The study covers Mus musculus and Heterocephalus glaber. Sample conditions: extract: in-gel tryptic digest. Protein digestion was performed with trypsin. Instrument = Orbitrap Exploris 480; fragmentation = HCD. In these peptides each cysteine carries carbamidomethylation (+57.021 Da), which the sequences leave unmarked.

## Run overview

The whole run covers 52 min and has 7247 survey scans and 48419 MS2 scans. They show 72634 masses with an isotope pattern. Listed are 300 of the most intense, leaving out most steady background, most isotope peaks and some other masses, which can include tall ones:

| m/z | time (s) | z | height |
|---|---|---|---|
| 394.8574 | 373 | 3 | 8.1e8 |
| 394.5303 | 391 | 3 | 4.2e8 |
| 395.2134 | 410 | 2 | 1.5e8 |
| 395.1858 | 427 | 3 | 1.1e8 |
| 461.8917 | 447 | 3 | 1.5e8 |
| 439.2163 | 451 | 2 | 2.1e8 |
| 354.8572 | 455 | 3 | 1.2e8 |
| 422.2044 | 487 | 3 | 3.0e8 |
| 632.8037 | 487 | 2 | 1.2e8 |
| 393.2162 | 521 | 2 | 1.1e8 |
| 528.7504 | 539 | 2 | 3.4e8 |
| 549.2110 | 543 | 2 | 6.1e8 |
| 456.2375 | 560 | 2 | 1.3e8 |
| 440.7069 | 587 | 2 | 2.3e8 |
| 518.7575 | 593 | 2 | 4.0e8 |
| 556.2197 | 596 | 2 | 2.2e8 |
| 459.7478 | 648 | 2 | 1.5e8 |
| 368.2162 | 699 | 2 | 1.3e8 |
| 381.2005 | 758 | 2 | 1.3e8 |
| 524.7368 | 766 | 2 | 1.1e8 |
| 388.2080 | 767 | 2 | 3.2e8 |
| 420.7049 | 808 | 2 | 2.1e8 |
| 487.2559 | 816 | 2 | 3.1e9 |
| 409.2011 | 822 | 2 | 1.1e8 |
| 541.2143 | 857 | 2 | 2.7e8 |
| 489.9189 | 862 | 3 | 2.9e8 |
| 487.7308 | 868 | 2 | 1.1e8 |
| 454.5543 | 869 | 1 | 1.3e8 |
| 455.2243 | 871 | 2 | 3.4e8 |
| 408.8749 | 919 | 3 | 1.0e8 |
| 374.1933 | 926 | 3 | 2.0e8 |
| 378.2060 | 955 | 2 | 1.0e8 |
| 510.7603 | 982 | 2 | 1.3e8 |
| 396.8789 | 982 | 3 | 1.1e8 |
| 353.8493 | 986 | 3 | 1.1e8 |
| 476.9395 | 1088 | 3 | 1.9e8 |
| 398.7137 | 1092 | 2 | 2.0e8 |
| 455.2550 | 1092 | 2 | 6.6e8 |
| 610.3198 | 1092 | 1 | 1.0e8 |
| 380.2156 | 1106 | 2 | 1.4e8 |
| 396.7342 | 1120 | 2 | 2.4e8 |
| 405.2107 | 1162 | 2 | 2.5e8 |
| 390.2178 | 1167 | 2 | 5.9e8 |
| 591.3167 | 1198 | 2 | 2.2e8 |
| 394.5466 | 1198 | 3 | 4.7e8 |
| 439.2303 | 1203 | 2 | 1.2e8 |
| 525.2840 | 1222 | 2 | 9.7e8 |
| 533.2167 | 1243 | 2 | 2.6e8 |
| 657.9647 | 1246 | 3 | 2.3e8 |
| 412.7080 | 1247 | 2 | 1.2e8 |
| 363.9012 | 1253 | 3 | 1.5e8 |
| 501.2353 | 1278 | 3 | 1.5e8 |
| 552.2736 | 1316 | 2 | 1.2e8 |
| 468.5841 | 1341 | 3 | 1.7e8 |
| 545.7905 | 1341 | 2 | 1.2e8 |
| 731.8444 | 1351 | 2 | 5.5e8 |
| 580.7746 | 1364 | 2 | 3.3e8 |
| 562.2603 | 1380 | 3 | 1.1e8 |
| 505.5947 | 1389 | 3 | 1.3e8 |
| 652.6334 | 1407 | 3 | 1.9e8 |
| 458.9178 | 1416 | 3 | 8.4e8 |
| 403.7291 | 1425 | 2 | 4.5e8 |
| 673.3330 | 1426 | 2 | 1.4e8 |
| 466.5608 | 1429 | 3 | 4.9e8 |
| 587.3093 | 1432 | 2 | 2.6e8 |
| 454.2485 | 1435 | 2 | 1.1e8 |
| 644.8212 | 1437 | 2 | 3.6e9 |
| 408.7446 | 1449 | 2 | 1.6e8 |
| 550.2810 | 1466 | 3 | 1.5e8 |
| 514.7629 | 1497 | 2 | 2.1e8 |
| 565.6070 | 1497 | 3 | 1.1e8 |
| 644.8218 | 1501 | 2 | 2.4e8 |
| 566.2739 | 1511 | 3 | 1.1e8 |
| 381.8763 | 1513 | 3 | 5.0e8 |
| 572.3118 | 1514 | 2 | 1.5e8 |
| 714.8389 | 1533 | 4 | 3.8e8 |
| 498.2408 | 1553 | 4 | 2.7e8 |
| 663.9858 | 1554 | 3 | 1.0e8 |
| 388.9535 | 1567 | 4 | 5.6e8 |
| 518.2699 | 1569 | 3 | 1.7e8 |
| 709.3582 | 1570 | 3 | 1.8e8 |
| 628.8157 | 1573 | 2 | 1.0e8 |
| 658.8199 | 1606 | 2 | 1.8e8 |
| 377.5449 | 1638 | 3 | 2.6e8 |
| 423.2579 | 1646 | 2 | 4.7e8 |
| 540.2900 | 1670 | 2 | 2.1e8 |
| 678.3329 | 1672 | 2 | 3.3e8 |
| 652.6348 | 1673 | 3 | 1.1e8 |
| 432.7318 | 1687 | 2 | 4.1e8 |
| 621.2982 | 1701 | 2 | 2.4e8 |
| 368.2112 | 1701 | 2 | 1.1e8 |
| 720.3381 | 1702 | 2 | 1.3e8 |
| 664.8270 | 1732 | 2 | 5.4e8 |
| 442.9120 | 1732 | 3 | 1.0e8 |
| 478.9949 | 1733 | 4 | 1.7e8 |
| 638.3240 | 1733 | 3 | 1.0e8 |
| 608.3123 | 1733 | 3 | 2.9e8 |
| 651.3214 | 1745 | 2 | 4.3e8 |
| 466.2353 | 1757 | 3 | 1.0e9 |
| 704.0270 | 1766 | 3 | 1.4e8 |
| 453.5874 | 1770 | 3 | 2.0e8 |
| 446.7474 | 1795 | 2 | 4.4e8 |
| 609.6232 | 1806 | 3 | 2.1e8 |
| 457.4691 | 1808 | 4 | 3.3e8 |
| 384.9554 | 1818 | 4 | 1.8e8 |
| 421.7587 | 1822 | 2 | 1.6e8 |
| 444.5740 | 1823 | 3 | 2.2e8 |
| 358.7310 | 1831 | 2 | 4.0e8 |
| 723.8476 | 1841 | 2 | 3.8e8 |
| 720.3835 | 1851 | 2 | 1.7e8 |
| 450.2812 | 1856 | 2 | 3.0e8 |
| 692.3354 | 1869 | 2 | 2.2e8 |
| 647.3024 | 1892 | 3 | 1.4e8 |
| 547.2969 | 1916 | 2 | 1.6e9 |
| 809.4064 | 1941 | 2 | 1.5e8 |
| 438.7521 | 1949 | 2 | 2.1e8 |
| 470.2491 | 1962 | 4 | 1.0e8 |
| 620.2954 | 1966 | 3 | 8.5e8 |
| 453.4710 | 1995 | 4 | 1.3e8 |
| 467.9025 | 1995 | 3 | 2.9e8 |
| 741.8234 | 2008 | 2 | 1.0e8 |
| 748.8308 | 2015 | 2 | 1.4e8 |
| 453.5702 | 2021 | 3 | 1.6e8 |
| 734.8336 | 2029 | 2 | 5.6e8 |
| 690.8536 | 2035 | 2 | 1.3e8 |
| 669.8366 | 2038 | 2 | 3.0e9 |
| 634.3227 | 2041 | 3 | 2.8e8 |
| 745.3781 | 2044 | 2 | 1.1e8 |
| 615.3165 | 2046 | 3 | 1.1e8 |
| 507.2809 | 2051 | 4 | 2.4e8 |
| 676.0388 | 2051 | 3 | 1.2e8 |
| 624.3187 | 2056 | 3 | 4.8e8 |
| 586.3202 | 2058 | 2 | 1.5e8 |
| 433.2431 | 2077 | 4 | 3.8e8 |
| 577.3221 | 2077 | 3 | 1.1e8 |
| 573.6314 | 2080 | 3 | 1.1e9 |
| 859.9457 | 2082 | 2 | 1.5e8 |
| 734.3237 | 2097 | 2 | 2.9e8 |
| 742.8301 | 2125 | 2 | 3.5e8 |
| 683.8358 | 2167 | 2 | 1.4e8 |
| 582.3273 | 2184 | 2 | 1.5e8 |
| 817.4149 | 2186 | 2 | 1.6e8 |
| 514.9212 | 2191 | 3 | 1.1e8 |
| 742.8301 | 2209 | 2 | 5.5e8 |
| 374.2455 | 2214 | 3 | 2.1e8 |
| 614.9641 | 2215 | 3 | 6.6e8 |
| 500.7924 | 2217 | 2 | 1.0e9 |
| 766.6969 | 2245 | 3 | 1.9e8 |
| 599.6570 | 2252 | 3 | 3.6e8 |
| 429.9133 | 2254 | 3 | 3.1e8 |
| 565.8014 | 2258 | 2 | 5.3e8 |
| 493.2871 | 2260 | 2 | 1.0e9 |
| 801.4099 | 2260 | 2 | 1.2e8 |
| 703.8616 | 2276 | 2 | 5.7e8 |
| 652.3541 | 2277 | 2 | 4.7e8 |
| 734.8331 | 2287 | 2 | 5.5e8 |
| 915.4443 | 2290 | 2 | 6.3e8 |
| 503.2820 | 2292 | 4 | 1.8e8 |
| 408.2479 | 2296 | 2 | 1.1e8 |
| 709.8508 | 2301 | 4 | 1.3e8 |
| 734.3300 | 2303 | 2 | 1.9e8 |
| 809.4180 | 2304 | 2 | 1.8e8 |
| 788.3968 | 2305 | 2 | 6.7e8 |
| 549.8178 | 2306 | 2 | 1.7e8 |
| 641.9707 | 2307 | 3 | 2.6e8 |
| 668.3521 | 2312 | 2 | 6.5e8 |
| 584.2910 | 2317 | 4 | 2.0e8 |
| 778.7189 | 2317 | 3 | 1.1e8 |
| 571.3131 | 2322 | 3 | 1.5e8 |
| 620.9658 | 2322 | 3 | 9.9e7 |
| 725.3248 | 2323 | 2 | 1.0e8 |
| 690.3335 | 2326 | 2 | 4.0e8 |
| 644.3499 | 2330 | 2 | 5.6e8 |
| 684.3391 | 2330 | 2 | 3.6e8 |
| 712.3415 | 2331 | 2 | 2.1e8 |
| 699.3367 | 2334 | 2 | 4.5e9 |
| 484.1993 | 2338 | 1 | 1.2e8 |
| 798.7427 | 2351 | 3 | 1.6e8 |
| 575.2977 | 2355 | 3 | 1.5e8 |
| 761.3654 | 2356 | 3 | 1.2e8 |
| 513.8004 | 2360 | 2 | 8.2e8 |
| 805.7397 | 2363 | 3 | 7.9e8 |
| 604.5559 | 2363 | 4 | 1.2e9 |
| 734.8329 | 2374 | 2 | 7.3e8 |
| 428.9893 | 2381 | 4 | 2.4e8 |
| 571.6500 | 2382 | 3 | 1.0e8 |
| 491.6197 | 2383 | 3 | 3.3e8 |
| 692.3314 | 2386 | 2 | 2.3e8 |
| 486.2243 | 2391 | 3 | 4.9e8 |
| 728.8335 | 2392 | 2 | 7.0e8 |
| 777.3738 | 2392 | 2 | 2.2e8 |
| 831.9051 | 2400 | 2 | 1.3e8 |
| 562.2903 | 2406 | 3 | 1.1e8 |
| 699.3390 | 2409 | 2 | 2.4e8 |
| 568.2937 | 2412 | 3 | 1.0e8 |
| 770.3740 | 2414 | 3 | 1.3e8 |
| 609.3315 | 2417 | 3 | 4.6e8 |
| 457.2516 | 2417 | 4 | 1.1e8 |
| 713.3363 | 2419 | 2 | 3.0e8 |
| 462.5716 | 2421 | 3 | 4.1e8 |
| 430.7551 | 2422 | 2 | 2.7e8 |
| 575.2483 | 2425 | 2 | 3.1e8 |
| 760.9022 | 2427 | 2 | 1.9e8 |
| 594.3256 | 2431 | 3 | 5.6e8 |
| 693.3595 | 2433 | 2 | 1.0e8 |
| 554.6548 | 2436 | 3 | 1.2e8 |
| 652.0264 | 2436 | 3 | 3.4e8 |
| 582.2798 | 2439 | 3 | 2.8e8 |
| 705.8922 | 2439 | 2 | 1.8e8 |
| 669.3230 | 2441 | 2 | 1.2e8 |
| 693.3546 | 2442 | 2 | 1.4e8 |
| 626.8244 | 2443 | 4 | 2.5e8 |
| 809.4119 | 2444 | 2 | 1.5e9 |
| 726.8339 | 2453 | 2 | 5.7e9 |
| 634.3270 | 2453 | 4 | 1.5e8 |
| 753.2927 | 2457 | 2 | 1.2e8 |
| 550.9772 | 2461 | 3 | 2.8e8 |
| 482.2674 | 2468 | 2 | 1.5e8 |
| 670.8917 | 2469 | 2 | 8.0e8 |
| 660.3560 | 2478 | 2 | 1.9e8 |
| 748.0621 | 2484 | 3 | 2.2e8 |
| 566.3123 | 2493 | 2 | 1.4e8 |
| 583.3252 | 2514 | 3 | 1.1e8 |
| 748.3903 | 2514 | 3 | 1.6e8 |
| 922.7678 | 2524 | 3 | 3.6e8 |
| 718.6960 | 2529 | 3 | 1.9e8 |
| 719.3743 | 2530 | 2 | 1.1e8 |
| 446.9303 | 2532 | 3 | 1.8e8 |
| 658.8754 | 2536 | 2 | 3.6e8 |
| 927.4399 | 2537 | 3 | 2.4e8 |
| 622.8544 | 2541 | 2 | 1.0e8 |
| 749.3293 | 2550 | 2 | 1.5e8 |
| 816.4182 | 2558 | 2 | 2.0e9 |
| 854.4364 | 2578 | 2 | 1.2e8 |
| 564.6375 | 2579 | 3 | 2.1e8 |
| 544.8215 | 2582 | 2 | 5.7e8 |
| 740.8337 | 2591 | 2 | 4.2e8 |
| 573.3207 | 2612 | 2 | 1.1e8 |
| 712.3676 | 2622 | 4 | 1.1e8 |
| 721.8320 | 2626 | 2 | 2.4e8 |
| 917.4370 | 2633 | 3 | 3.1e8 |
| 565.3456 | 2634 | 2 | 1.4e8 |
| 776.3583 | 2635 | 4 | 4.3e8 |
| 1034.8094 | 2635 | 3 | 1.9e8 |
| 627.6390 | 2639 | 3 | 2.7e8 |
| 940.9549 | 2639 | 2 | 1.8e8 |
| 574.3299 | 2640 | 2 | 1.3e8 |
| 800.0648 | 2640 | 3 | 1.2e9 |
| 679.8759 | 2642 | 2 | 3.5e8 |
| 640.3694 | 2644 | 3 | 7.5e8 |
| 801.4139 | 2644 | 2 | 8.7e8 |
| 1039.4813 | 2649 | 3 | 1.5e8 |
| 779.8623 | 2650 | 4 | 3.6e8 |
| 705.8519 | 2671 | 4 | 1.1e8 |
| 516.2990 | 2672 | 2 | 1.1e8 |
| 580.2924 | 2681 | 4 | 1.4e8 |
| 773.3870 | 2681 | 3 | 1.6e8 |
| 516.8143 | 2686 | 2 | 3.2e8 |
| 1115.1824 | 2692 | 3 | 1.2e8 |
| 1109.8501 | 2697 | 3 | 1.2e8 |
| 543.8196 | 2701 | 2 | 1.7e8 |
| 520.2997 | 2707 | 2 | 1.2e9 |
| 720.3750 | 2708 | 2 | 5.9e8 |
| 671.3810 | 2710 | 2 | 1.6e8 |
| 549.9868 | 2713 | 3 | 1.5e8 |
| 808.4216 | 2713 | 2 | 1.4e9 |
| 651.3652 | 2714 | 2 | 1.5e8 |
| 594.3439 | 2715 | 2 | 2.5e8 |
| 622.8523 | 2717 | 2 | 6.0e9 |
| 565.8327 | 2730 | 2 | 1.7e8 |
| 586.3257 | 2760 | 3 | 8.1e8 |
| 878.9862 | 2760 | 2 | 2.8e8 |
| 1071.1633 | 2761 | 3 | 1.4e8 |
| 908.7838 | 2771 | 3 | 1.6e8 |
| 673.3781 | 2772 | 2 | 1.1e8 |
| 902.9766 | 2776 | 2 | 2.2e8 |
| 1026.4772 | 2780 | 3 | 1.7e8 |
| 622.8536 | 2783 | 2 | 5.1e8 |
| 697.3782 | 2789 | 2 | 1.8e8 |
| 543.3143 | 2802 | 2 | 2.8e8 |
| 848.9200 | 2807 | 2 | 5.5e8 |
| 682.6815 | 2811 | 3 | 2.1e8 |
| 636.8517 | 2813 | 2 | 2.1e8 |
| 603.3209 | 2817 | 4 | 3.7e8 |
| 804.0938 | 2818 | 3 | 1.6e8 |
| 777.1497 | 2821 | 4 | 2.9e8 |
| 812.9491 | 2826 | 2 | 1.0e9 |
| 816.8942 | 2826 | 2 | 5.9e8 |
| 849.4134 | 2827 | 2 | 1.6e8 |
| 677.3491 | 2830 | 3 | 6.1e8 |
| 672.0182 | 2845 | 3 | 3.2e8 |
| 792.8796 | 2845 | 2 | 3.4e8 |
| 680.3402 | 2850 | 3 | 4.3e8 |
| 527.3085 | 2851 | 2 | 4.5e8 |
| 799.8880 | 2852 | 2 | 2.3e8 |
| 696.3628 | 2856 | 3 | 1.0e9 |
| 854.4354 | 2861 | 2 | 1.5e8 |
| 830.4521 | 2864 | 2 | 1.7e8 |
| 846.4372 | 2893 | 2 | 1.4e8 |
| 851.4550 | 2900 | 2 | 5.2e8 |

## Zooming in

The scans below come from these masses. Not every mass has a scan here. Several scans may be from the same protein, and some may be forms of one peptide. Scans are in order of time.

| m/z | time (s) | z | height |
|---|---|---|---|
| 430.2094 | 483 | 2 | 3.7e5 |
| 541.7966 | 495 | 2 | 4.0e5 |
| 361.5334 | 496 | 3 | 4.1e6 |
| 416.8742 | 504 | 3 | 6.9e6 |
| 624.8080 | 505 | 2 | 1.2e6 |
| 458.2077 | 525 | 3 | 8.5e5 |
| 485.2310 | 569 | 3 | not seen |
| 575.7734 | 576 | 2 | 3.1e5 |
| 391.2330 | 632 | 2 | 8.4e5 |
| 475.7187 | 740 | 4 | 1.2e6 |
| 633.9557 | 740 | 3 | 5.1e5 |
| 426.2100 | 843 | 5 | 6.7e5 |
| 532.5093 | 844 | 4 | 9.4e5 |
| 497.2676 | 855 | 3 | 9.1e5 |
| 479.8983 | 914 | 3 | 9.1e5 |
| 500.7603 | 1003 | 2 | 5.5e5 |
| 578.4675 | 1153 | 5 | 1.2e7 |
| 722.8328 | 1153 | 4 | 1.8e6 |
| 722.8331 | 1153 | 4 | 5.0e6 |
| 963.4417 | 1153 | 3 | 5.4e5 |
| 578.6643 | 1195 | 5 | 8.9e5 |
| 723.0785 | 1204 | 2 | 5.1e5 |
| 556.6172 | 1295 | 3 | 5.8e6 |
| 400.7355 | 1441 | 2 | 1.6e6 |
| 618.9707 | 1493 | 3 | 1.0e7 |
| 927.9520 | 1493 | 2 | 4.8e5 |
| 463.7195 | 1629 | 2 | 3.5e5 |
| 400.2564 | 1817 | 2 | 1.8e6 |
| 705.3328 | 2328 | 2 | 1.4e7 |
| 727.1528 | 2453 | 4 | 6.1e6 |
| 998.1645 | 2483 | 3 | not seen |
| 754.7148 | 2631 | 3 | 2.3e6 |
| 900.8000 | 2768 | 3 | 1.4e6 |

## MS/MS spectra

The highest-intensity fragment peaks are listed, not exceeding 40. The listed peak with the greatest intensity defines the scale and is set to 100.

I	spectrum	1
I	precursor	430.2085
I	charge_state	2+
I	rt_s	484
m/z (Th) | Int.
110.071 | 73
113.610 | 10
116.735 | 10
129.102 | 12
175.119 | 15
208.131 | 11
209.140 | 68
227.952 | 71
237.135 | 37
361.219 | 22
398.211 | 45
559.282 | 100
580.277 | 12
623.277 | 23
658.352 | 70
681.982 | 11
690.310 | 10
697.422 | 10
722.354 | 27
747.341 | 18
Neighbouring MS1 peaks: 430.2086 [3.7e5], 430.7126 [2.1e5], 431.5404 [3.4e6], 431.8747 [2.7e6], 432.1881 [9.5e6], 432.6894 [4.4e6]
Suggested sequence: HVM[Oxidation]DSVR
Probability: 0.80
Other candidates: another sequence or form, probability 0.20
Peak labels: 110.071 immonium H; 175.119 y1; 209.140 a2; 237.135 b2; 361.219 y3; 398.211 parent-CH4SO++; 559.282 y5-CH4SO; 623.277 y5; 658.352 y6-CH4SO; 722.354 y6

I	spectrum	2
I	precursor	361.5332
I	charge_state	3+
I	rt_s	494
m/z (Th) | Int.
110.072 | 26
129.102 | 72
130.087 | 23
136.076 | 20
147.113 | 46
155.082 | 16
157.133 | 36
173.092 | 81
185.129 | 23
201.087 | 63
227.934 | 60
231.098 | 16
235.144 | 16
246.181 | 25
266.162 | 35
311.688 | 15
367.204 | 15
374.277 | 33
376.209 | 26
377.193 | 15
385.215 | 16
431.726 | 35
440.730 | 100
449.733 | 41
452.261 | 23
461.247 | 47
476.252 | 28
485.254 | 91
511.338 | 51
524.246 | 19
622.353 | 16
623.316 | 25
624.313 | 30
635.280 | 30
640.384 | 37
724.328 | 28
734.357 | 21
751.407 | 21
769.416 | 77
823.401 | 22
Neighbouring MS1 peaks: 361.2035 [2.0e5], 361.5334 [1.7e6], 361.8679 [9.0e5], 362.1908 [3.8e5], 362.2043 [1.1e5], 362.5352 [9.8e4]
Suggested sequence: LAEEEHKVK
Probability: 0.99
Peak labels: 110.072 immonium H; 129.102 y1-H2O; 130.087 y1-NH3; 147.113 y1; 157.133 a2; 173.092 int AE-CO; 185.129 b2; 201.087 int AE; 246.181 y2; 266.162 int HK; 311.688 y5-H2O++; 374.277 y3; 376.209 y6-H2O++; 385.215 y6++; 440.730 y7-H2O++; 449.733 y7++; 476.252 y8-H2O++; 485.254 y8++; 511.338 y4; 524.246 int EEHK; 640.384 y5; 751.407 y6-H2O; 769.416 y6

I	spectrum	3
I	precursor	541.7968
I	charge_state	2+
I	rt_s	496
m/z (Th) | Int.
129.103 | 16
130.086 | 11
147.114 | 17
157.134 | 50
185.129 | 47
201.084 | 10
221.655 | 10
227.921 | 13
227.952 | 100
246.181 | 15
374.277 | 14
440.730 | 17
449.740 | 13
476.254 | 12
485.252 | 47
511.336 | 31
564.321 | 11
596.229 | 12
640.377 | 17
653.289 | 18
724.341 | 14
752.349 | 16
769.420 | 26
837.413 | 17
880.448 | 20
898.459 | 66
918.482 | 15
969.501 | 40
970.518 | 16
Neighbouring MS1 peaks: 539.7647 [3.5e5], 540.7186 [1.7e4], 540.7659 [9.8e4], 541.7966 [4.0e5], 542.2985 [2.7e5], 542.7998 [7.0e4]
The same neutral mass as scan 2, at another charge and at about the same time. Shared peaks include that scan's y1, y2, y3, y4, y5, y6, y7++ and y8++.
Suggested sequence: LAEEEHKVK
Probability: 0.99
Peak labels: 129.103 y1-H2O; 130.086 y1-NH3; 147.114 y1; 157.134 a2; 185.129 b2; 246.181 y2; 374.277 y3; 440.730 y7-H2O++; 449.740 y7++; 476.254 y8-H2O++; 485.252 y8++; 511.336 y4; 640.377 y5; 769.420 y6; 837.413 b7; 880.448 y7-H2O; 898.459 y7; 969.501 y8

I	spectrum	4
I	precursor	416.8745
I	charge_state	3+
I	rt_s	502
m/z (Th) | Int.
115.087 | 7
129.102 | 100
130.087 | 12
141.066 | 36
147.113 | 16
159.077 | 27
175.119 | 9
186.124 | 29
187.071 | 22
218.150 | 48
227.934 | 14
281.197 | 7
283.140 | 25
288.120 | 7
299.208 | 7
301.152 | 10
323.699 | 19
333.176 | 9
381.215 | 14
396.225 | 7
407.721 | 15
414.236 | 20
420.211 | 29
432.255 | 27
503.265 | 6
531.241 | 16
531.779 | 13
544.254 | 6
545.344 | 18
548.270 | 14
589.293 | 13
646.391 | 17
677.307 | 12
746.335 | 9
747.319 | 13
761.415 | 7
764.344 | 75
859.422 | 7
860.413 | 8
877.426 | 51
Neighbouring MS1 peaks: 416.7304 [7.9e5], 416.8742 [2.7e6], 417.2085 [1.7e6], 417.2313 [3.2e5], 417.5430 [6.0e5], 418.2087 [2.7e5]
Suggested sequence: ADGKISEQSDAK
Probability: 0.99
Peak labels: 129.102 y1-H2O; 130.087 y1-NH3; 147.113 y1; 159.077 a2; 186.124 int GK; 187.071 b2; 218.150 y2; 299.208 int GKI; 301.152 int DGK; 333.176 y3; 414.236 int DGKI; 420.211 y4; 503.265 y9++; 531.241 y5-NH3; 531.779 y10++; 548.270 y5; 589.293 y11++; 677.307 y6; 746.335 y7-H2O; 747.319 y7-NH3; 764.344 y7; 859.422 y8-H2O; 860.413 y8-NH3; 877.426 y8

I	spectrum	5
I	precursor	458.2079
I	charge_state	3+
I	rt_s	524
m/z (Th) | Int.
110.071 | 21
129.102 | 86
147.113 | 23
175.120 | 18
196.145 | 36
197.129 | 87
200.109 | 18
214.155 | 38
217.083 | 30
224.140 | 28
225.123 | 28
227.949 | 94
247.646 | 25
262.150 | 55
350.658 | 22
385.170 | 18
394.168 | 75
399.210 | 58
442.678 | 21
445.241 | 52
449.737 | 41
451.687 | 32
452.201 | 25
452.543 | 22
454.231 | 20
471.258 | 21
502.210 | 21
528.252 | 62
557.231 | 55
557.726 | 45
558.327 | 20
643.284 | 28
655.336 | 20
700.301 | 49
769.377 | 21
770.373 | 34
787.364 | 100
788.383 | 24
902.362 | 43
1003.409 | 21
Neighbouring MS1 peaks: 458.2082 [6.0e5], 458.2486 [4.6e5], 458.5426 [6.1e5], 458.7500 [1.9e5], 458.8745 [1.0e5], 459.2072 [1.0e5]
Suggested sequence: QLQTDSGDEHSR
Probability: 0.99
Peak labels: 110.071 immonium H; 175.120 y1; 200.109 y3++; 214.155 a2; 217.083 int TD; 224.140 b2-H2O; 225.123 b2-NH3; 262.150 y2; 350.658 y6++; 385.170 y7-H2O++; 394.168 y7++; 399.210 y3; 442.678 y8-H2O++; 451.687 y8++; 452.201 parent-H2O+++; 454.231 b4-NH3; 471.258 b4; 502.210 y9++; 528.252 y4; 557.231 y10-H2O++; 557.726 y10-NH3++; 643.284 y5; 700.301 y6; 902.362 y8; 1003.409 y9

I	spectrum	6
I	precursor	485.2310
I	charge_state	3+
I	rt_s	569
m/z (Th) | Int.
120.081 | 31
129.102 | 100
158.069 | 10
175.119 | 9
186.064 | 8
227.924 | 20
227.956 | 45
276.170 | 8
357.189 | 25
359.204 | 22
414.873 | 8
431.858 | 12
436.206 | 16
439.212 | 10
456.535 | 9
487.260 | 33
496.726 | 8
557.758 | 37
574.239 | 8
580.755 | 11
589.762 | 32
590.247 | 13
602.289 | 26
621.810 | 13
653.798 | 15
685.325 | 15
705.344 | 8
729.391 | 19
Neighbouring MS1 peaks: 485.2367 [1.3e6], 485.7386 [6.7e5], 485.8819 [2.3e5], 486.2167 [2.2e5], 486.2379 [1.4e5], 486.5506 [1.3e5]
Suggested sequence: FKGEDKM[Oxidation]DGAPSR
Probability: 0.99
Peak labels: 120.081 immonium F; 175.119 y1; 276.170 b2; 359.204 y3; 436.206 y12+++; 439.212 y8++; 487.260 y5; 496.726 y9++; 557.758 y11-CH4SO++; 580.755 y11-H2O++; 589.762 y11++; 602.289 y6; 621.810 y12-CH4SO++; 653.798 y12++; 685.325 y7-CH4SO

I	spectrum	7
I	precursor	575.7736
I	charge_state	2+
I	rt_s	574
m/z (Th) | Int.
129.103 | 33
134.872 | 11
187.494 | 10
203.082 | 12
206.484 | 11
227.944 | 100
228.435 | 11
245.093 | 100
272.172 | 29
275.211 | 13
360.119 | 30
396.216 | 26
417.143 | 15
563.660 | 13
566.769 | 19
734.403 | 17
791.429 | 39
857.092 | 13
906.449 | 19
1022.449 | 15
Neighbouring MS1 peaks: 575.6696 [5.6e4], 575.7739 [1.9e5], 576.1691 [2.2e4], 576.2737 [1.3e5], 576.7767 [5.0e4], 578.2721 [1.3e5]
Suggested sequence: FN[Ammonia-loss]DGSDEKKK
Probability: 0.40
Other candidates: another sequence or form, probability 0.60
Peak labels: 129.103 y1-H2O; 245.093 b2; 275.211 y2; 360.119 b3; 396.216 y7++; 417.143 b4; 566.769 parent-H2O++; 734.403 y6; 791.429 y7; 906.449 y8

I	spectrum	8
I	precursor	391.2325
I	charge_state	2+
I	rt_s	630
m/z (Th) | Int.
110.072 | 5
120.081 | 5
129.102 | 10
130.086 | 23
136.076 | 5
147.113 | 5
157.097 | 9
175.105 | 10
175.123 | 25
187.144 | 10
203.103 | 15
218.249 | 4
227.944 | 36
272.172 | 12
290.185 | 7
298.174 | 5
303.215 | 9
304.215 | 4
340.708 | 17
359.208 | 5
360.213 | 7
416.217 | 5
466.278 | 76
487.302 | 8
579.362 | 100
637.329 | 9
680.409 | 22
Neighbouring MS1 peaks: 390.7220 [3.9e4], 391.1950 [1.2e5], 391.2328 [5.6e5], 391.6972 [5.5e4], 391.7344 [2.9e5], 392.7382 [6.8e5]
Suggested sequence: TTPLPPR
Probability: 0.30
Other candidates: another sequence or form, probability 0.70
Peak labels: 203.103 b2; 272.172 y2; 290.185 y5++; 340.708 y6++; 579.362 y5; 680.409 y6

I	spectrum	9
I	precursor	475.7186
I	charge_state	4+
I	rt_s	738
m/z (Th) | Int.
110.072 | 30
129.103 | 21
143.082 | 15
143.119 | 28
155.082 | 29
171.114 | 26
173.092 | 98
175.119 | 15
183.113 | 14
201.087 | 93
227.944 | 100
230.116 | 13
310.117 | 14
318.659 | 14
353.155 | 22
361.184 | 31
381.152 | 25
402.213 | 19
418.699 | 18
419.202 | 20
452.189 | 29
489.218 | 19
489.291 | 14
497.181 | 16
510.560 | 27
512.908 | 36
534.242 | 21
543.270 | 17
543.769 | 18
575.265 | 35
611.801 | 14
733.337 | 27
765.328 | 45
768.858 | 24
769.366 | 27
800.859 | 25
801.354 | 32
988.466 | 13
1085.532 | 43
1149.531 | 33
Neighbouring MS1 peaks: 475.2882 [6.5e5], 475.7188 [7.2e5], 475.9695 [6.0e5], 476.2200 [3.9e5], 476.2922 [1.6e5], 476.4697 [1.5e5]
Suggested sequence: AEVAAGDHPTDAEM[Oxidation]KGER
Probability: 0.90
Peak labels: 110.072 immonium H; 143.082 int AA; 143.119 int VA-CO; 171.114 int VA; 173.092 a2; 175.119 y1; 201.087 b2; 310.117 int GDH; 318.659 y5++; 361.184 y3; 381.152 int AGDH; 418.699 y7++; 510.560 y14+++; 534.242 y15+++; 575.265 y10++; 733.337 b8-H2O; 765.328 y14++; 768.858 y15-CH4SO++; 769.366 y15-CH4SO++ isotope; 800.859 y15++; 801.354 y15++ isotope; 988.466 y9-CH4SO; 1149.531 y10

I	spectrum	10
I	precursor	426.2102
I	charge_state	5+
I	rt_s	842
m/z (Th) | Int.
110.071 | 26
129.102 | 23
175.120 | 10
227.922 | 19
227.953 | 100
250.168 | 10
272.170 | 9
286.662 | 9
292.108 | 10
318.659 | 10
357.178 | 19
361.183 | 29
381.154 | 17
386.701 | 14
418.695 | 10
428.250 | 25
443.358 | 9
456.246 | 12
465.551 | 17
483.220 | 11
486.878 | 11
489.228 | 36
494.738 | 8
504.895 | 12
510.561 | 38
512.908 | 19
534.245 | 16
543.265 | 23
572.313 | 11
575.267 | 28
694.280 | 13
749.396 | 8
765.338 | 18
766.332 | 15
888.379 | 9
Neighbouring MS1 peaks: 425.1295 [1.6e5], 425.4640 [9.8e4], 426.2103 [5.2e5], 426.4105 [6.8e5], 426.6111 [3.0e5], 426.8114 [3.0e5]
Relative to scan 9, this peptide measures about 227.17 Da heavier. Recurring here: scan 9's y1, y3, y5++, y7++, y10++, y14++, y14+++ and y15+++. Shifted by that mass: that scan's b2 to 428.250 (b4 here).
Suggested sequence: VKAEVAAGDHPTDAEM[Oxidation]KGER
Probability: 0.90
Peak labels: 110.071 immonium H; 175.120 y1; 286.662 y5-CH4SO++; 318.659 y5++; 361.183 y3; 381.154 int AGDH; 386.701 y7-CH4SO++; 418.695 y7++; 428.250 b4; 486.878 y13+++; 510.561 y14+++; 534.245 y15+++; 543.265 y10-CH4SO++; 572.313 y5-CH4SO; 575.267 y10++; 765.338 y14++

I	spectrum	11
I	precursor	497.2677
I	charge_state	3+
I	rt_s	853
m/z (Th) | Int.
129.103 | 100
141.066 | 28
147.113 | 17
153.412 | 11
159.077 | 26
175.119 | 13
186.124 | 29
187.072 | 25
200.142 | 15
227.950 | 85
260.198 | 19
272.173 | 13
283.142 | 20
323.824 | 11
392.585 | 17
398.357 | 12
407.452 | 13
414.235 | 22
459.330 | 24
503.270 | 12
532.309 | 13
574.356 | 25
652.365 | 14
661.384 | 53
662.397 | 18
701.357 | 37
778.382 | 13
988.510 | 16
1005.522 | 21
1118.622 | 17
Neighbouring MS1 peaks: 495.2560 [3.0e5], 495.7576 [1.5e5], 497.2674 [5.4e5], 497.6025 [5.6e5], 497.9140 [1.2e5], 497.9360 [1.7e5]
Against scan 4, the neutral mass is about 241.18 Da heavier. Recurring here: scan 4's b2 and y1. Shifted by that mass, divided by the ion's charge: scan 4's y2 to 459.330 (y4 here), y3 to 574.356 (y5 here), y4 to 661.384 (y6 here), y7 to 1005.522 (y9 here), y10++ to 652.365 (y12++ here).
Suggested sequence: ADGKISEQSDAKLK
Probability: 0.99
Peak labels: 129.103 y1-H2O; 147.113 y1; 159.077 a2; 186.124 int GK; 187.072 b2; 260.198 y2; 414.235 int DGKI; 459.330 y4; 503.270 y9++; 574.356 y5; 652.365 y12++; 661.384 y6; 1005.522 y9

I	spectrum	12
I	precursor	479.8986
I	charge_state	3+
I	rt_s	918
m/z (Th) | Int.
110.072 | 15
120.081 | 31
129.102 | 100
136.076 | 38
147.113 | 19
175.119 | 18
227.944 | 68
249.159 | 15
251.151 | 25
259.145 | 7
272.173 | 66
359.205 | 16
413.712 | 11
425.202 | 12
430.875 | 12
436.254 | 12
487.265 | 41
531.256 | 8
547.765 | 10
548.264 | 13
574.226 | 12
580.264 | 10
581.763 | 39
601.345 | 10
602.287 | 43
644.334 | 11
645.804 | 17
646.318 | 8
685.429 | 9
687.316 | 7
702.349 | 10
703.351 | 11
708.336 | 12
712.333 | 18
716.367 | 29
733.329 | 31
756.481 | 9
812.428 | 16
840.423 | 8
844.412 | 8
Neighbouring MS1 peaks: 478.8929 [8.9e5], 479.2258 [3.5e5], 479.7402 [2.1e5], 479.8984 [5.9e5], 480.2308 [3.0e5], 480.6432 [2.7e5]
Relative to scan 6, this peptide measures about 16.00 Da lighter. Shared peaks include that scan's y1, y3, y5 and y6. Moved by the same mass, divided by the ion's charge: scan 6's y11++ to 581.763, y12++ to 645.804, y12+++ to 430.875.
Suggested sequence: FKGEDKMDGAPSR
Probability: 0.99
Peak labels: 120.081 immonium F; 175.119 y1; 259.145 b2-NH3; 359.205 y3; 430.875 y12+++; 487.265 y5; 580.264 b11-NH3++; 581.763 y11++; 602.287 y6; 645.804 y12++; 733.329 y7; 844.412 y8-NH3

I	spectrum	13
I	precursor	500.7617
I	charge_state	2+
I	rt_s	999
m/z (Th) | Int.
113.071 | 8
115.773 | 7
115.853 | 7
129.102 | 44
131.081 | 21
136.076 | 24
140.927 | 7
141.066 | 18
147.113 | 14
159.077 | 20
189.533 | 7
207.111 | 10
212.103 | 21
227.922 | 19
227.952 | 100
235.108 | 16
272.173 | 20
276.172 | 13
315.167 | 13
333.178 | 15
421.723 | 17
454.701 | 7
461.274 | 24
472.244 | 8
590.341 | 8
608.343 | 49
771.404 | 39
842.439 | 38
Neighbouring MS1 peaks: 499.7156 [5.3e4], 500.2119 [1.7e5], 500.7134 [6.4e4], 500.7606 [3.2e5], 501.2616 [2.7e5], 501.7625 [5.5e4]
Suggested sequence: GTAYFKEGK
Probability: 0.99
Peak labels: 129.102 y1-H2O; 131.081 a2; 136.076 immonium Y; 141.066 b2-H2O; 147.113 y1; 159.077 b2; 212.103 b3-H2O; 235.108 int AY; 276.172 int FK; 315.167 y3-H2O; 333.178 y3; 421.723 y7++; 461.274 y4; 472.244 y8++; 590.341 y5-H2O; 608.343 y5; 771.404 y6; 842.439 y7

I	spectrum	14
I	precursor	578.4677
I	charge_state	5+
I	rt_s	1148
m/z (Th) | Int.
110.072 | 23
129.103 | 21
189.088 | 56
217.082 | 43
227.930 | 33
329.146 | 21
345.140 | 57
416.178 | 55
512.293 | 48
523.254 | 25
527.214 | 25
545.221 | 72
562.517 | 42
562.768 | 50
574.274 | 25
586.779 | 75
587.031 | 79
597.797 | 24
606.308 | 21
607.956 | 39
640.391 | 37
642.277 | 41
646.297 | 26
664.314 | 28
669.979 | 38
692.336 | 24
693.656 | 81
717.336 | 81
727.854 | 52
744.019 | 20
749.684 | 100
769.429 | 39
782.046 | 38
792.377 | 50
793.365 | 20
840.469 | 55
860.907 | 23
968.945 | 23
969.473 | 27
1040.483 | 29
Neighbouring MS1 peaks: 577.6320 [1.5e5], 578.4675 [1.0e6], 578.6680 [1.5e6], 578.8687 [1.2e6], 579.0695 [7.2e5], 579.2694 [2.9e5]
Suggested sequence: SEQAEPPAAADTHEAGDQNEAEKSHLR
Probability: 0.99
Peak labels: 110.072 immonium H; 189.088 a2; 217.082 b2; 329.146 int EQA; 345.140 b3; 416.178 b4; 512.293 y4; 523.254 int PPAAAD; 527.214 b5-H2O; 545.221 b5; 574.274 y15+++; 597.797 y10-NH3++; 606.308 y10++; 607.956 y16+++; 640.391 y5; 642.277 b6; 646.297 y17+++; 669.979 y18+++; 692.336 y12++; 693.656 y19+++; 717.336 y20+++; 727.854 y13++; 749.684 y21+++; 769.429 y6; 782.046 y22+++; 792.377 y14++; 840.469 y7; 860.907 y15++; 968.945 y17++

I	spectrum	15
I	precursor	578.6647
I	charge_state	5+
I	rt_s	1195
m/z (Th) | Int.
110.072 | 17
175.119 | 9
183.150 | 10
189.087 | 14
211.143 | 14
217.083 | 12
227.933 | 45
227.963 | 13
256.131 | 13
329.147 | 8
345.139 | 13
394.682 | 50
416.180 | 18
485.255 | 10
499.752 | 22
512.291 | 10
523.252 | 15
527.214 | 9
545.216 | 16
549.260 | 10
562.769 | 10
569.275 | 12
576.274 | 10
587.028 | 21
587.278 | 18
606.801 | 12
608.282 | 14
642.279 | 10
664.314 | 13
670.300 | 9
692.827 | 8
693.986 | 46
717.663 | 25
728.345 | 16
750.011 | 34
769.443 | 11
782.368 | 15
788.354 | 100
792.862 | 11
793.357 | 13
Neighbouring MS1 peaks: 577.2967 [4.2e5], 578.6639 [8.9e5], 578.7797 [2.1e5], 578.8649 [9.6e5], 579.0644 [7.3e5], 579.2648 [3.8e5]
Compared with scan 14, this peptide measures about 0.99 Da heavier. The peaks in common include scan 14's b2, b3, b4, b5, b6, y4 and y6. Shifted by that mass, divided by the ion's charge: that scan's y10++ to 606.801, y12++ to 692.827, y13++ to 728.345, y14++ to 792.862, y16+++ to 608.282.
Suggested sequence: SEQAEPPAAADTHEAGDQN[Deamidated]EAEKSHLR
Probability: 0.70
Other candidates: SEQAEPPAAADTHEAGDQ[Deamidated]NEAEKSHLR, probability 0.30
Peak labels (best match): 110.072 immonium H; 175.119 y1; 189.087 a2; 217.083 b2; 329.147 int EQA; 345.139 b3; 416.180 b4; 485.255 y8++; 512.291 y4; 523.252 int PPAAAD; 527.214 b5-H2O; 545.216 b5; 606.801 y10++; 608.282 y16+++; 642.279 b6; 664.314 y11++; 670.300 y18+++; 692.827 y12++; 693.986 y19+++; 717.663 y20+++; 728.345 y13++; 750.011 y21+++; 769.443 y6; 782.368 y22+++; 792.862 y14++; 793.357 y14++ isotope

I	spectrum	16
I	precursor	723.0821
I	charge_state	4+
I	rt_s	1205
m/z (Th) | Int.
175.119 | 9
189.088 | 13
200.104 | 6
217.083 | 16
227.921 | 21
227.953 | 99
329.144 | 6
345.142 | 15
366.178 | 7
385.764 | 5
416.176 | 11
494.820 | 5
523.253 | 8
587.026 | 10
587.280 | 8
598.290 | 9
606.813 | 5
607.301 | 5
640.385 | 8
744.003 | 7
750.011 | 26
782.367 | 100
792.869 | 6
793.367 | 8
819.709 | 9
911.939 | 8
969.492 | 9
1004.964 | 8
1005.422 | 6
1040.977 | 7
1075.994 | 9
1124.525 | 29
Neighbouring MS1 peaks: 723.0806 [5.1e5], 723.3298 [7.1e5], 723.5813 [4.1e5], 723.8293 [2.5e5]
Suggested sequence: SEQAEPPAAADTHEAGDQN[Deamidated]EAEKSHLR
Probability: 0.50
Other candidates: SEQAEPPAAADTHEAGDQ[Deamidated]NEAEKSHLR, probability 0.35; another sequence or form, probability 0.15
Peak labels (best match): 175.119 y1; 189.088 a2; 200.104 int QA; 217.083 b2; 345.142 b3; 416.176 b4; 523.253 int PPAAAD; 598.290 y10-NH3++; 606.813 y10++; 640.385 y5; 750.011 y21+++; 782.367 y22+++; 792.869 y14++; 793.367 y14++ isotope; 969.492 y8; 1004.964 y18++; 1075.994 y20++; 1124.525 y21++

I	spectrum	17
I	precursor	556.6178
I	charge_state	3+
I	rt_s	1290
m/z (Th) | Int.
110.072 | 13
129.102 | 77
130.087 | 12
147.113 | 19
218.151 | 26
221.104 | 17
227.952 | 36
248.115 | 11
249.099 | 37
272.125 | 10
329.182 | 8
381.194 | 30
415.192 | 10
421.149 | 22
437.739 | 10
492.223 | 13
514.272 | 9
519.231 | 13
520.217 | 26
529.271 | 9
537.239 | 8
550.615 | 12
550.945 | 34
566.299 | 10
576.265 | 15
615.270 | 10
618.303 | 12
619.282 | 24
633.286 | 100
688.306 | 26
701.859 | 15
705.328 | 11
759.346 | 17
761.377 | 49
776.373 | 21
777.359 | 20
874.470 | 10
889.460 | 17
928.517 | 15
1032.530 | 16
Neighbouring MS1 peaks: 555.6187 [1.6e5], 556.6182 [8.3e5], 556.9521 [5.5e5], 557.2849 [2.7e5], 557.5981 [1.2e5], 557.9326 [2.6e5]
Suggested sequence: QHGDVVSAIKGGGDEAK
Probability: 0.99
Peak labels: 110.072 immonium H; 129.102 y1-H2O; 130.087 y1-NH3; 147.113 y1; 218.151 y2; 248.115 b2-H2O; 249.099 b2-NH3; 272.125 int GDV; 329.182 y3-H2O; 381.194 y8++; 421.149 b4-NH3; 437.739 y9++; 519.231 y5; 520.217 b5-NH3; 537.239 b5; 550.615 parent-H2O+++; 550.945 parent-NH3+++; 566.299 y12++; 576.265 y6; 615.270 y7-H2O; 618.303 b6-H2O; 619.282 b6-NH3; 633.286 y7; 701.859 y15++; 705.328 b7-H2O; 761.377 y8; 776.373 b8-H2O; 777.359 b8-NH3; 874.470 y9; 889.460 b9-H2O; 1032.530 y11

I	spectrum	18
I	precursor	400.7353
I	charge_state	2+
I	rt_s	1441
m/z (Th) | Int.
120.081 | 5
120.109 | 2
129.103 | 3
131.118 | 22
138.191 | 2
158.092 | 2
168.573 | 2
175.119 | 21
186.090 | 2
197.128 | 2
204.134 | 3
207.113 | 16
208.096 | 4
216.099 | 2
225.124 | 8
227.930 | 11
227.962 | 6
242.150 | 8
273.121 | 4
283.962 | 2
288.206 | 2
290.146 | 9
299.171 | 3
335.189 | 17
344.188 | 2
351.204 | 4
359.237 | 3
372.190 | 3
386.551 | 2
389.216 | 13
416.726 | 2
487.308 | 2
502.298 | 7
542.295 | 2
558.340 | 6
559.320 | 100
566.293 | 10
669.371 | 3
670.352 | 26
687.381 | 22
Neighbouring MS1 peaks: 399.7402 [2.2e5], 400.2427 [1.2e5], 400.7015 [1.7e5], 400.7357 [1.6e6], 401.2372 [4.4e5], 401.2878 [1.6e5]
Suggested sequence: LQGLVDR
Probability: 0.99
Peak labels: 158.092 y1-NH3; 175.119 y1; 225.124 b2-NH3; 242.150 b2; 273.121 y2-NH3; 290.146 y2; 299.171 b3; 335.189 y6-H2O++; 344.188 y6++; 372.190 y3-NH3; 389.216 y3; 502.298 y4; 542.295 y5-NH3; 559.320 y5; 669.371 y6-H2O; 670.352 y6-NH3; 687.381 y6

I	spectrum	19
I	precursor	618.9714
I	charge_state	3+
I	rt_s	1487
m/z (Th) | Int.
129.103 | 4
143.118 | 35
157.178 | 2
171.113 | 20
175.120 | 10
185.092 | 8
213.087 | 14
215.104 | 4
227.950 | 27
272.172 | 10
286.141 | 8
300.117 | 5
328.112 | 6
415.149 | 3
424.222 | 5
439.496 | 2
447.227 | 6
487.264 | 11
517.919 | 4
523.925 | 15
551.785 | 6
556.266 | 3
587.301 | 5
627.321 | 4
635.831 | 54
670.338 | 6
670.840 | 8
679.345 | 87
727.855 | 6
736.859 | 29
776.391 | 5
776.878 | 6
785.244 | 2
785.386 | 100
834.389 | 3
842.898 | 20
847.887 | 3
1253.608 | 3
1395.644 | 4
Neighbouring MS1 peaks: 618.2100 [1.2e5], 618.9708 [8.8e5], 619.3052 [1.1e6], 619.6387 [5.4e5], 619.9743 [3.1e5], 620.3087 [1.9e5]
Suggested sequence: AVDPDSPAEASGLRAQDR
Probability: 0.99
Peak labels: 143.118 a2; 171.113 b2; 175.120 y1; 185.092 int SP; 213.087 int DP; 215.104 int VD; 286.141 b3; 300.117 int PDS; 328.112 int DPD; 415.149 int DPDS; 487.264 y9++; 523.925 y15+++; 551.785 y10++; 587.301 y11++; 635.831 y12++; 670.338 y13-H2O++; 670.840 y13-H2O++ isotope; 679.345 y13++; 727.855 y14-H2O++; 736.859 y14++; 776.878 y15-NH3++; 785.386 y15++; 834.389 y16-NH3++; 842.898 y16++

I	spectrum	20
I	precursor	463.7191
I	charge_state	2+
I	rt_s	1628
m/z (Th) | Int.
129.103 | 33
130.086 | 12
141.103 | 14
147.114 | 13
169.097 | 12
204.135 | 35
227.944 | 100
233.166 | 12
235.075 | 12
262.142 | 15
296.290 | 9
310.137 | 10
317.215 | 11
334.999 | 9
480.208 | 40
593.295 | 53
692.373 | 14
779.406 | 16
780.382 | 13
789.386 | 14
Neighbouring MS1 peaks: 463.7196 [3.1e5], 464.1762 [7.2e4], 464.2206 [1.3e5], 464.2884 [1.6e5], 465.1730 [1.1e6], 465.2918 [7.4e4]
Suggested sequence: M[Oxidation]SVIW[Dioxidation]DK
Probability: 0.90
Peak labels: 129.103 y1-H2O; 130.086 y1-NH3; 147.114 y1; 235.075 b2; 262.142 y2; 480.208 y3; 593.295 y4; 692.373 y5; 779.406 y6

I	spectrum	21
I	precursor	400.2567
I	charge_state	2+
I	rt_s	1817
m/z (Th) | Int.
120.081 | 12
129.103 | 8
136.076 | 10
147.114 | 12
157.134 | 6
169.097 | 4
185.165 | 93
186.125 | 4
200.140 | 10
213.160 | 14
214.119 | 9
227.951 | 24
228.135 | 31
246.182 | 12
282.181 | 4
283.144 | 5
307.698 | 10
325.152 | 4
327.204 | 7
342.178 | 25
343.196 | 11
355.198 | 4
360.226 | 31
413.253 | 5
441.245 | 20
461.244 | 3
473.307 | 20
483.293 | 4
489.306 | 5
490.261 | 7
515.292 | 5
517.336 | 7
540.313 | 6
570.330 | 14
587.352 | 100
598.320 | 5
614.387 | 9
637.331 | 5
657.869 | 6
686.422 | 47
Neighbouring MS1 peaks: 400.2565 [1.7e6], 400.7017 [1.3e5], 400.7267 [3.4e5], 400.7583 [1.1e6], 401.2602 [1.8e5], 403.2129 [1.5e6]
Suggested sequence: LVNLNVK
Probability: 0.95
Peak labels: 129.103 y1-H2O; 147.114 y1; 185.165 a2; 186.125 int VN-CO; 200.140 int NL-CO; 213.160 b2; 214.119 int VN; 228.135 int NL; 246.182 y2; 327.204 b3; 342.178 int NLN; 343.196 y3-NH3; 360.226 y3; 441.245 int VNLN; 473.307 y4; 570.330 y5-NH3; 587.352 y5; 686.422 y6

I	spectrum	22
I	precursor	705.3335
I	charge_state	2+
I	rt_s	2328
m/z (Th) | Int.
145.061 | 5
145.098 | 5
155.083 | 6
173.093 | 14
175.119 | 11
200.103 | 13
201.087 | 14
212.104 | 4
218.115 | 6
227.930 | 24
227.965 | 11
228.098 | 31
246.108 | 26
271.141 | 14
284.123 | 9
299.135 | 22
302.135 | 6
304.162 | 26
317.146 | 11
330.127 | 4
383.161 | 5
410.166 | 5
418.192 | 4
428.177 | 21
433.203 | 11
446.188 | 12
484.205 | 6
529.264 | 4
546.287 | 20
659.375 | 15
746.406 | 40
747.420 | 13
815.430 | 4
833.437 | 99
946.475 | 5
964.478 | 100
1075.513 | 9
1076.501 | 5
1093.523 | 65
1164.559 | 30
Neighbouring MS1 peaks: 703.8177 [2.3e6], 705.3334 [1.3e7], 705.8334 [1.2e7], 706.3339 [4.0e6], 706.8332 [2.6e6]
Suggested sequence: SGTAEMSSILEER
Probability: 0.99
Peak labels: 145.061 b2; 145.098 int TA-CO; 155.083 int TA-H2O; 173.093 int TA; 175.119 y1; 201.087 int AE; 218.115 a3; 228.098 b3-H2O; 246.108 b3; 284.123 int TAE-H2O; 299.135 b4-H2O; 302.135 int TAE; 304.162 y2; 317.146 b4; 418.192 a5; 428.177 b5-H2O; 433.203 y3; 446.188 b5; 529.264 y4-NH3; 546.287 y4; 659.375 y5; 746.406 y6; 815.430 y7-H2O; 833.437 y7; 946.475 y8-H2O; 964.478 y8; 1075.513 y9-H2O; 1076.501 y9-NH3; 1093.523 y9; 1164.559 y10

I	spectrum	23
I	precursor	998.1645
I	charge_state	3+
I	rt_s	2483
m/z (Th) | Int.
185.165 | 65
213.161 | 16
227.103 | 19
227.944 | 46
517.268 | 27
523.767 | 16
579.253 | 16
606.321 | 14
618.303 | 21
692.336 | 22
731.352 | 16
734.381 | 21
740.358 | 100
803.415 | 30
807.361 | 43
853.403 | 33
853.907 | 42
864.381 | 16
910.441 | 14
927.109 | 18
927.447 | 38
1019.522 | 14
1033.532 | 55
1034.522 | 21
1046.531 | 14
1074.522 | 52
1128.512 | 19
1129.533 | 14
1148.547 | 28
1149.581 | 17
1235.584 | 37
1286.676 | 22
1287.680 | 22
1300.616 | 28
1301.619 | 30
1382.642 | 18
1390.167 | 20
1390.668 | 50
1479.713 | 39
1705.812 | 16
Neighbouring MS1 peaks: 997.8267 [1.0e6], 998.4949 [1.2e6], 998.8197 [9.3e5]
Suggested sequence: VIPSQEHLDGPLPEPFSN[Deamidated]GEIQKESSR with an M+1 precursor
Probability: 0.90
Peak labels: 185.165 a2; 213.161 b2; 227.103 int PE; 517.268 y9++; 579.253 int PSQEH; 606.321 y5; 618.303 y11++; 692.336 int PSQEHL; 731.352 y13-H2O++; 734.381 y6; 740.358 y13++; 853.403 y15++; 853.907 y15++ isotope; 927.109 y25+++; 927.447 y25+++ isotope; 1019.522 b9; 1033.532 y9; 1148.547 y10; 1235.584 y11; 1286.676 b12; 1287.680 b12 isotope; 1382.642 y12; 1390.167 y25++; 1390.668 y25++ isotope; 1479.713 y13; 1705.812 y15

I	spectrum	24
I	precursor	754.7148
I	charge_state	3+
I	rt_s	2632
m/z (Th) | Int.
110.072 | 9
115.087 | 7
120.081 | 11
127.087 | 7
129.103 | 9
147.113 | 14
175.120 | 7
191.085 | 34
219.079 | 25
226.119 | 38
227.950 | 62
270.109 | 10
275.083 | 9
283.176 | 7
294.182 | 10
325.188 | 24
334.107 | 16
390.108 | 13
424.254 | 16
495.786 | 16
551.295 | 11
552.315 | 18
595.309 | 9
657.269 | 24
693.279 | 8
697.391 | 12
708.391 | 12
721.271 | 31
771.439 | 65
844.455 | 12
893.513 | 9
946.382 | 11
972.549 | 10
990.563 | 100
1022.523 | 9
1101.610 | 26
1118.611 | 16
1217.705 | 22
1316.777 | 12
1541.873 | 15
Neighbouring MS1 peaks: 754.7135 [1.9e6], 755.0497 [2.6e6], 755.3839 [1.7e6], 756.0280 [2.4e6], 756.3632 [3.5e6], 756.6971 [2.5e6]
Suggested sequence: M[Oxidation]ADCGGLPQVVQPGKLTEAFK
Probability: 0.99
Peak labels: 120.081 immonium F; 129.103 y1-H2O; 147.113 y1; 191.085 a2; 219.079 b2; 226.119 int PQ; 270.109 b3-CH4SO; 275.083 int CGG; 283.176 int PGK; 294.182 y2; 325.188 int PQV; 334.107 b3; 390.108 int DCGG; 424.254 int PQVV; 495.786 y9++; 551.295 y10-NH3++; 552.315 int PQVVQ; 595.309 y5; 657.269 b7-CH4SO; 708.391 y6; 721.271 b7; 771.439 y14++; 893.513 y8; 946.382 b9; 972.549 y9-H2O; 990.563 y9; 1022.523 y19++; 1101.610 y10-NH3; 1118.611 y10; 1217.705 y11; 1316.777 y12; 1541.873 y14

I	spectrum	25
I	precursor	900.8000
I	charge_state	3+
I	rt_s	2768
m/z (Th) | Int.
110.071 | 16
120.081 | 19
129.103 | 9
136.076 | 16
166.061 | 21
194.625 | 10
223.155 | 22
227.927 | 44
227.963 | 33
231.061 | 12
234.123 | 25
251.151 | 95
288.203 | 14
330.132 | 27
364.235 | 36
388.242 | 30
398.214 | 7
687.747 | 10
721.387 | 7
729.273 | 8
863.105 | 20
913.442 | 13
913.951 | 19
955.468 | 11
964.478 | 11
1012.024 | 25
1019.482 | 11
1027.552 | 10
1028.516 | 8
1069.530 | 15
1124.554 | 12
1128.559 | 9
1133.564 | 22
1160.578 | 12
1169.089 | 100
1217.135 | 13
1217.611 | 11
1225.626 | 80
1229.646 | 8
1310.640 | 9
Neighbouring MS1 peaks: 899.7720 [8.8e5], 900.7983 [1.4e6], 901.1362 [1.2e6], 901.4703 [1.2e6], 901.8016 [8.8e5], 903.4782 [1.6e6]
Suggested sequence: LHIAQDINQENLQLFLGSYN[Deamidated]GRR
Probability: 0.85
Other candidates: another sequence or form, probability 0.15
Peak labels: 110.071 immonium H; 120.081 immonium F; 136.076 immonium Y; 194.625 y3++; 223.155 a2; 251.151 b2; 364.235 b3; 388.242 y3; 863.105 y22+++; 1012.024 y17++; 1069.530 y18++; 1124.554 y19-H2O++; 1133.564 y19++; 1160.578 y20-NH3++; 1169.089 y20++; 1225.626 y21++

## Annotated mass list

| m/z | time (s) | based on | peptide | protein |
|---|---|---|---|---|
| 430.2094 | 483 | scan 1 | HVM[Oxidation]DSVR (uncertain) | Ttc5, if the peptide is right |
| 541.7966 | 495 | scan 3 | LAEEEHKVK | Fkbp4 |
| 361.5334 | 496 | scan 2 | LAEEEHKVK | Fkbp4 |
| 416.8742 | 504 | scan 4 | ADGKISEQSDAK | Atp5a1 |
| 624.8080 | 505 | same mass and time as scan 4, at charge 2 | ADGKISEQSDAK | Atp5a1 |
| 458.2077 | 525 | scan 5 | QLQTDSGDEHSR | Ttc5 |
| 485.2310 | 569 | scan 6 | FKGEDKM[Oxidation]DGAPSR | Ptbp2 |
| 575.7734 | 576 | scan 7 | FN[Ammonia-loss]DGSDEKKK (only a guess) | Atp5a1, if the peptide is right |
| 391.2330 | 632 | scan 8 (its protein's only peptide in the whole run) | TTPLPPR (only a guess) | Kmt2b, if the peptide is right (rests on one peptide) |
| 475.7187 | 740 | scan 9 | AEVAAGDHPTDAEM[Oxidation]KGER | Fkbp4 |
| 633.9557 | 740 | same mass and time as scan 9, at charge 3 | AEVAAGDHPTDAEM[Oxidation]KGER | Fkbp4 |
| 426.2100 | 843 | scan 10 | VKAEVAAGDHPTDAEM[Oxidation]KGER | Fkbp4 |
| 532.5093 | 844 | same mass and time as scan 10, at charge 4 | VKAEVAAGDHPTDAEM[Oxidation]KGER | Fkbp4 |
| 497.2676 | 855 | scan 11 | ADGKISEQSDAKLK | Atp5a1 |
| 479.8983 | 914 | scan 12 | FKGEDKMDGAPSR | Ptbp2 |
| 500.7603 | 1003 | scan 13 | GTAYFKEGK | Fkbp4 |
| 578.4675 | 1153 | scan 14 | SEQAEPPAAADTHEAGDQNEAEKSHLR | Nherf1 |
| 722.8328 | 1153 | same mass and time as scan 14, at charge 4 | SEQAEPPAAADTHEAGDQNEAEKSHLR | Nherf1 |
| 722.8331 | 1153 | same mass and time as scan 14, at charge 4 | SEQAEPPAAADTHEAGDQNEAEKSHLR | Nherf1 |
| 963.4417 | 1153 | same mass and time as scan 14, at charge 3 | SEQAEPPAAADTHEAGDQNEAEKSHLR | Nherf1 |
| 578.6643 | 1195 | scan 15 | SEQAEPPAAADTHEAGDQN[Deamidated]EAEKSHLR (site uncertain) | Nherf1 |
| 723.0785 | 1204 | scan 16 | SEQAEPPAAADTHEAGDQN[Deamidated]EAEKSHLR (site uncertain) | Nherf1 |
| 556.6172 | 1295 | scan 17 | QHGDVVSAIKGGGDEAK | Nherf1 |
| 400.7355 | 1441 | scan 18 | LQGLVDR | Ttc5 |
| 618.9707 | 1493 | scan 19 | AVDPDSPAEASGLRAQDR | Nherf1 |
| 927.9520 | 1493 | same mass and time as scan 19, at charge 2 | AVDPDSPAEASGLRAQDR | Nherf1 |
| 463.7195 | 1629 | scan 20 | M[Oxidation]SVIW[Dioxidation]DK | Dpysl2 (or a close relative) |
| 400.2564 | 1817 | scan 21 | LVNLNVK | Ptbp2 (or a close relative) |
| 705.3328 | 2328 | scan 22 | SGTAEMSSILEER | Atp5a1 |
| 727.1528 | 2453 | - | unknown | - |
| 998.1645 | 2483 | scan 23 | VIPSQEHLDGPLPEPFSN[Deamidated]GEIQKESSR with an M+1 precursor | Nherf1 |
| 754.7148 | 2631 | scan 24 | M[Oxidation]ADCGGLPQVVQPGKLTEAFK | Ndrg3 |
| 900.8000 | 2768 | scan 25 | LHIAQDINQENLQLFLGSYN[Deamidated]GRR | Ndrg3 |

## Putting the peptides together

- Scans 2, 3, 9, 10 and 13: 4 peptides of Peptidyl-prolyl cis-trans isomerase FKBP4 (Fkbp4, P30416, Mus musculus). These scans cover residues 277-285 and 418-444 of its 458 residues.
- Scans 4, 11 and 22: 3 peptides of ATP synthase subunit alpha (Atp5a1, G5BL81, Heterocephalus glaber). These scans cover residues 46-58 and 528-541 of its 553 residues. Scan 7 may belong here too.
- Scans 5 and 18: 2 peptides of Tetratricopeptide repeat protein 5 (Ttc5, Q99LG4, Mus musculus). These scans cover residues 16-22 and 148-159 of its 440 residues. Scan 1 may belong here too.
- Scans 6, 12 and 21: 2 peptides of Polypyrimidine tract-binding protein 2 (Ptbp2, Q91Z31, Mus musculus). These scans cover residues 47-59 and 257-263 of its 531 residues. 1 of the peptides could also come from a close relative.
- Scans 14, 15, 16, 17, 19 and 23: 4 peptides of Na(+)/H(+) exchange regulatory cofactor NHE-RF1 (Nherf1, P70441, Mus musculus). These scans cover residues 117-143, 176-193, 206-222 and 239-265 of its 355 residues.
- Scans 24 and 25: 2 peptides of Protein NDRG3 (Ndrg3, Q9QYF9, Mus musculus). These scans cover residues 211-233 and 287-307 of its 375 residues.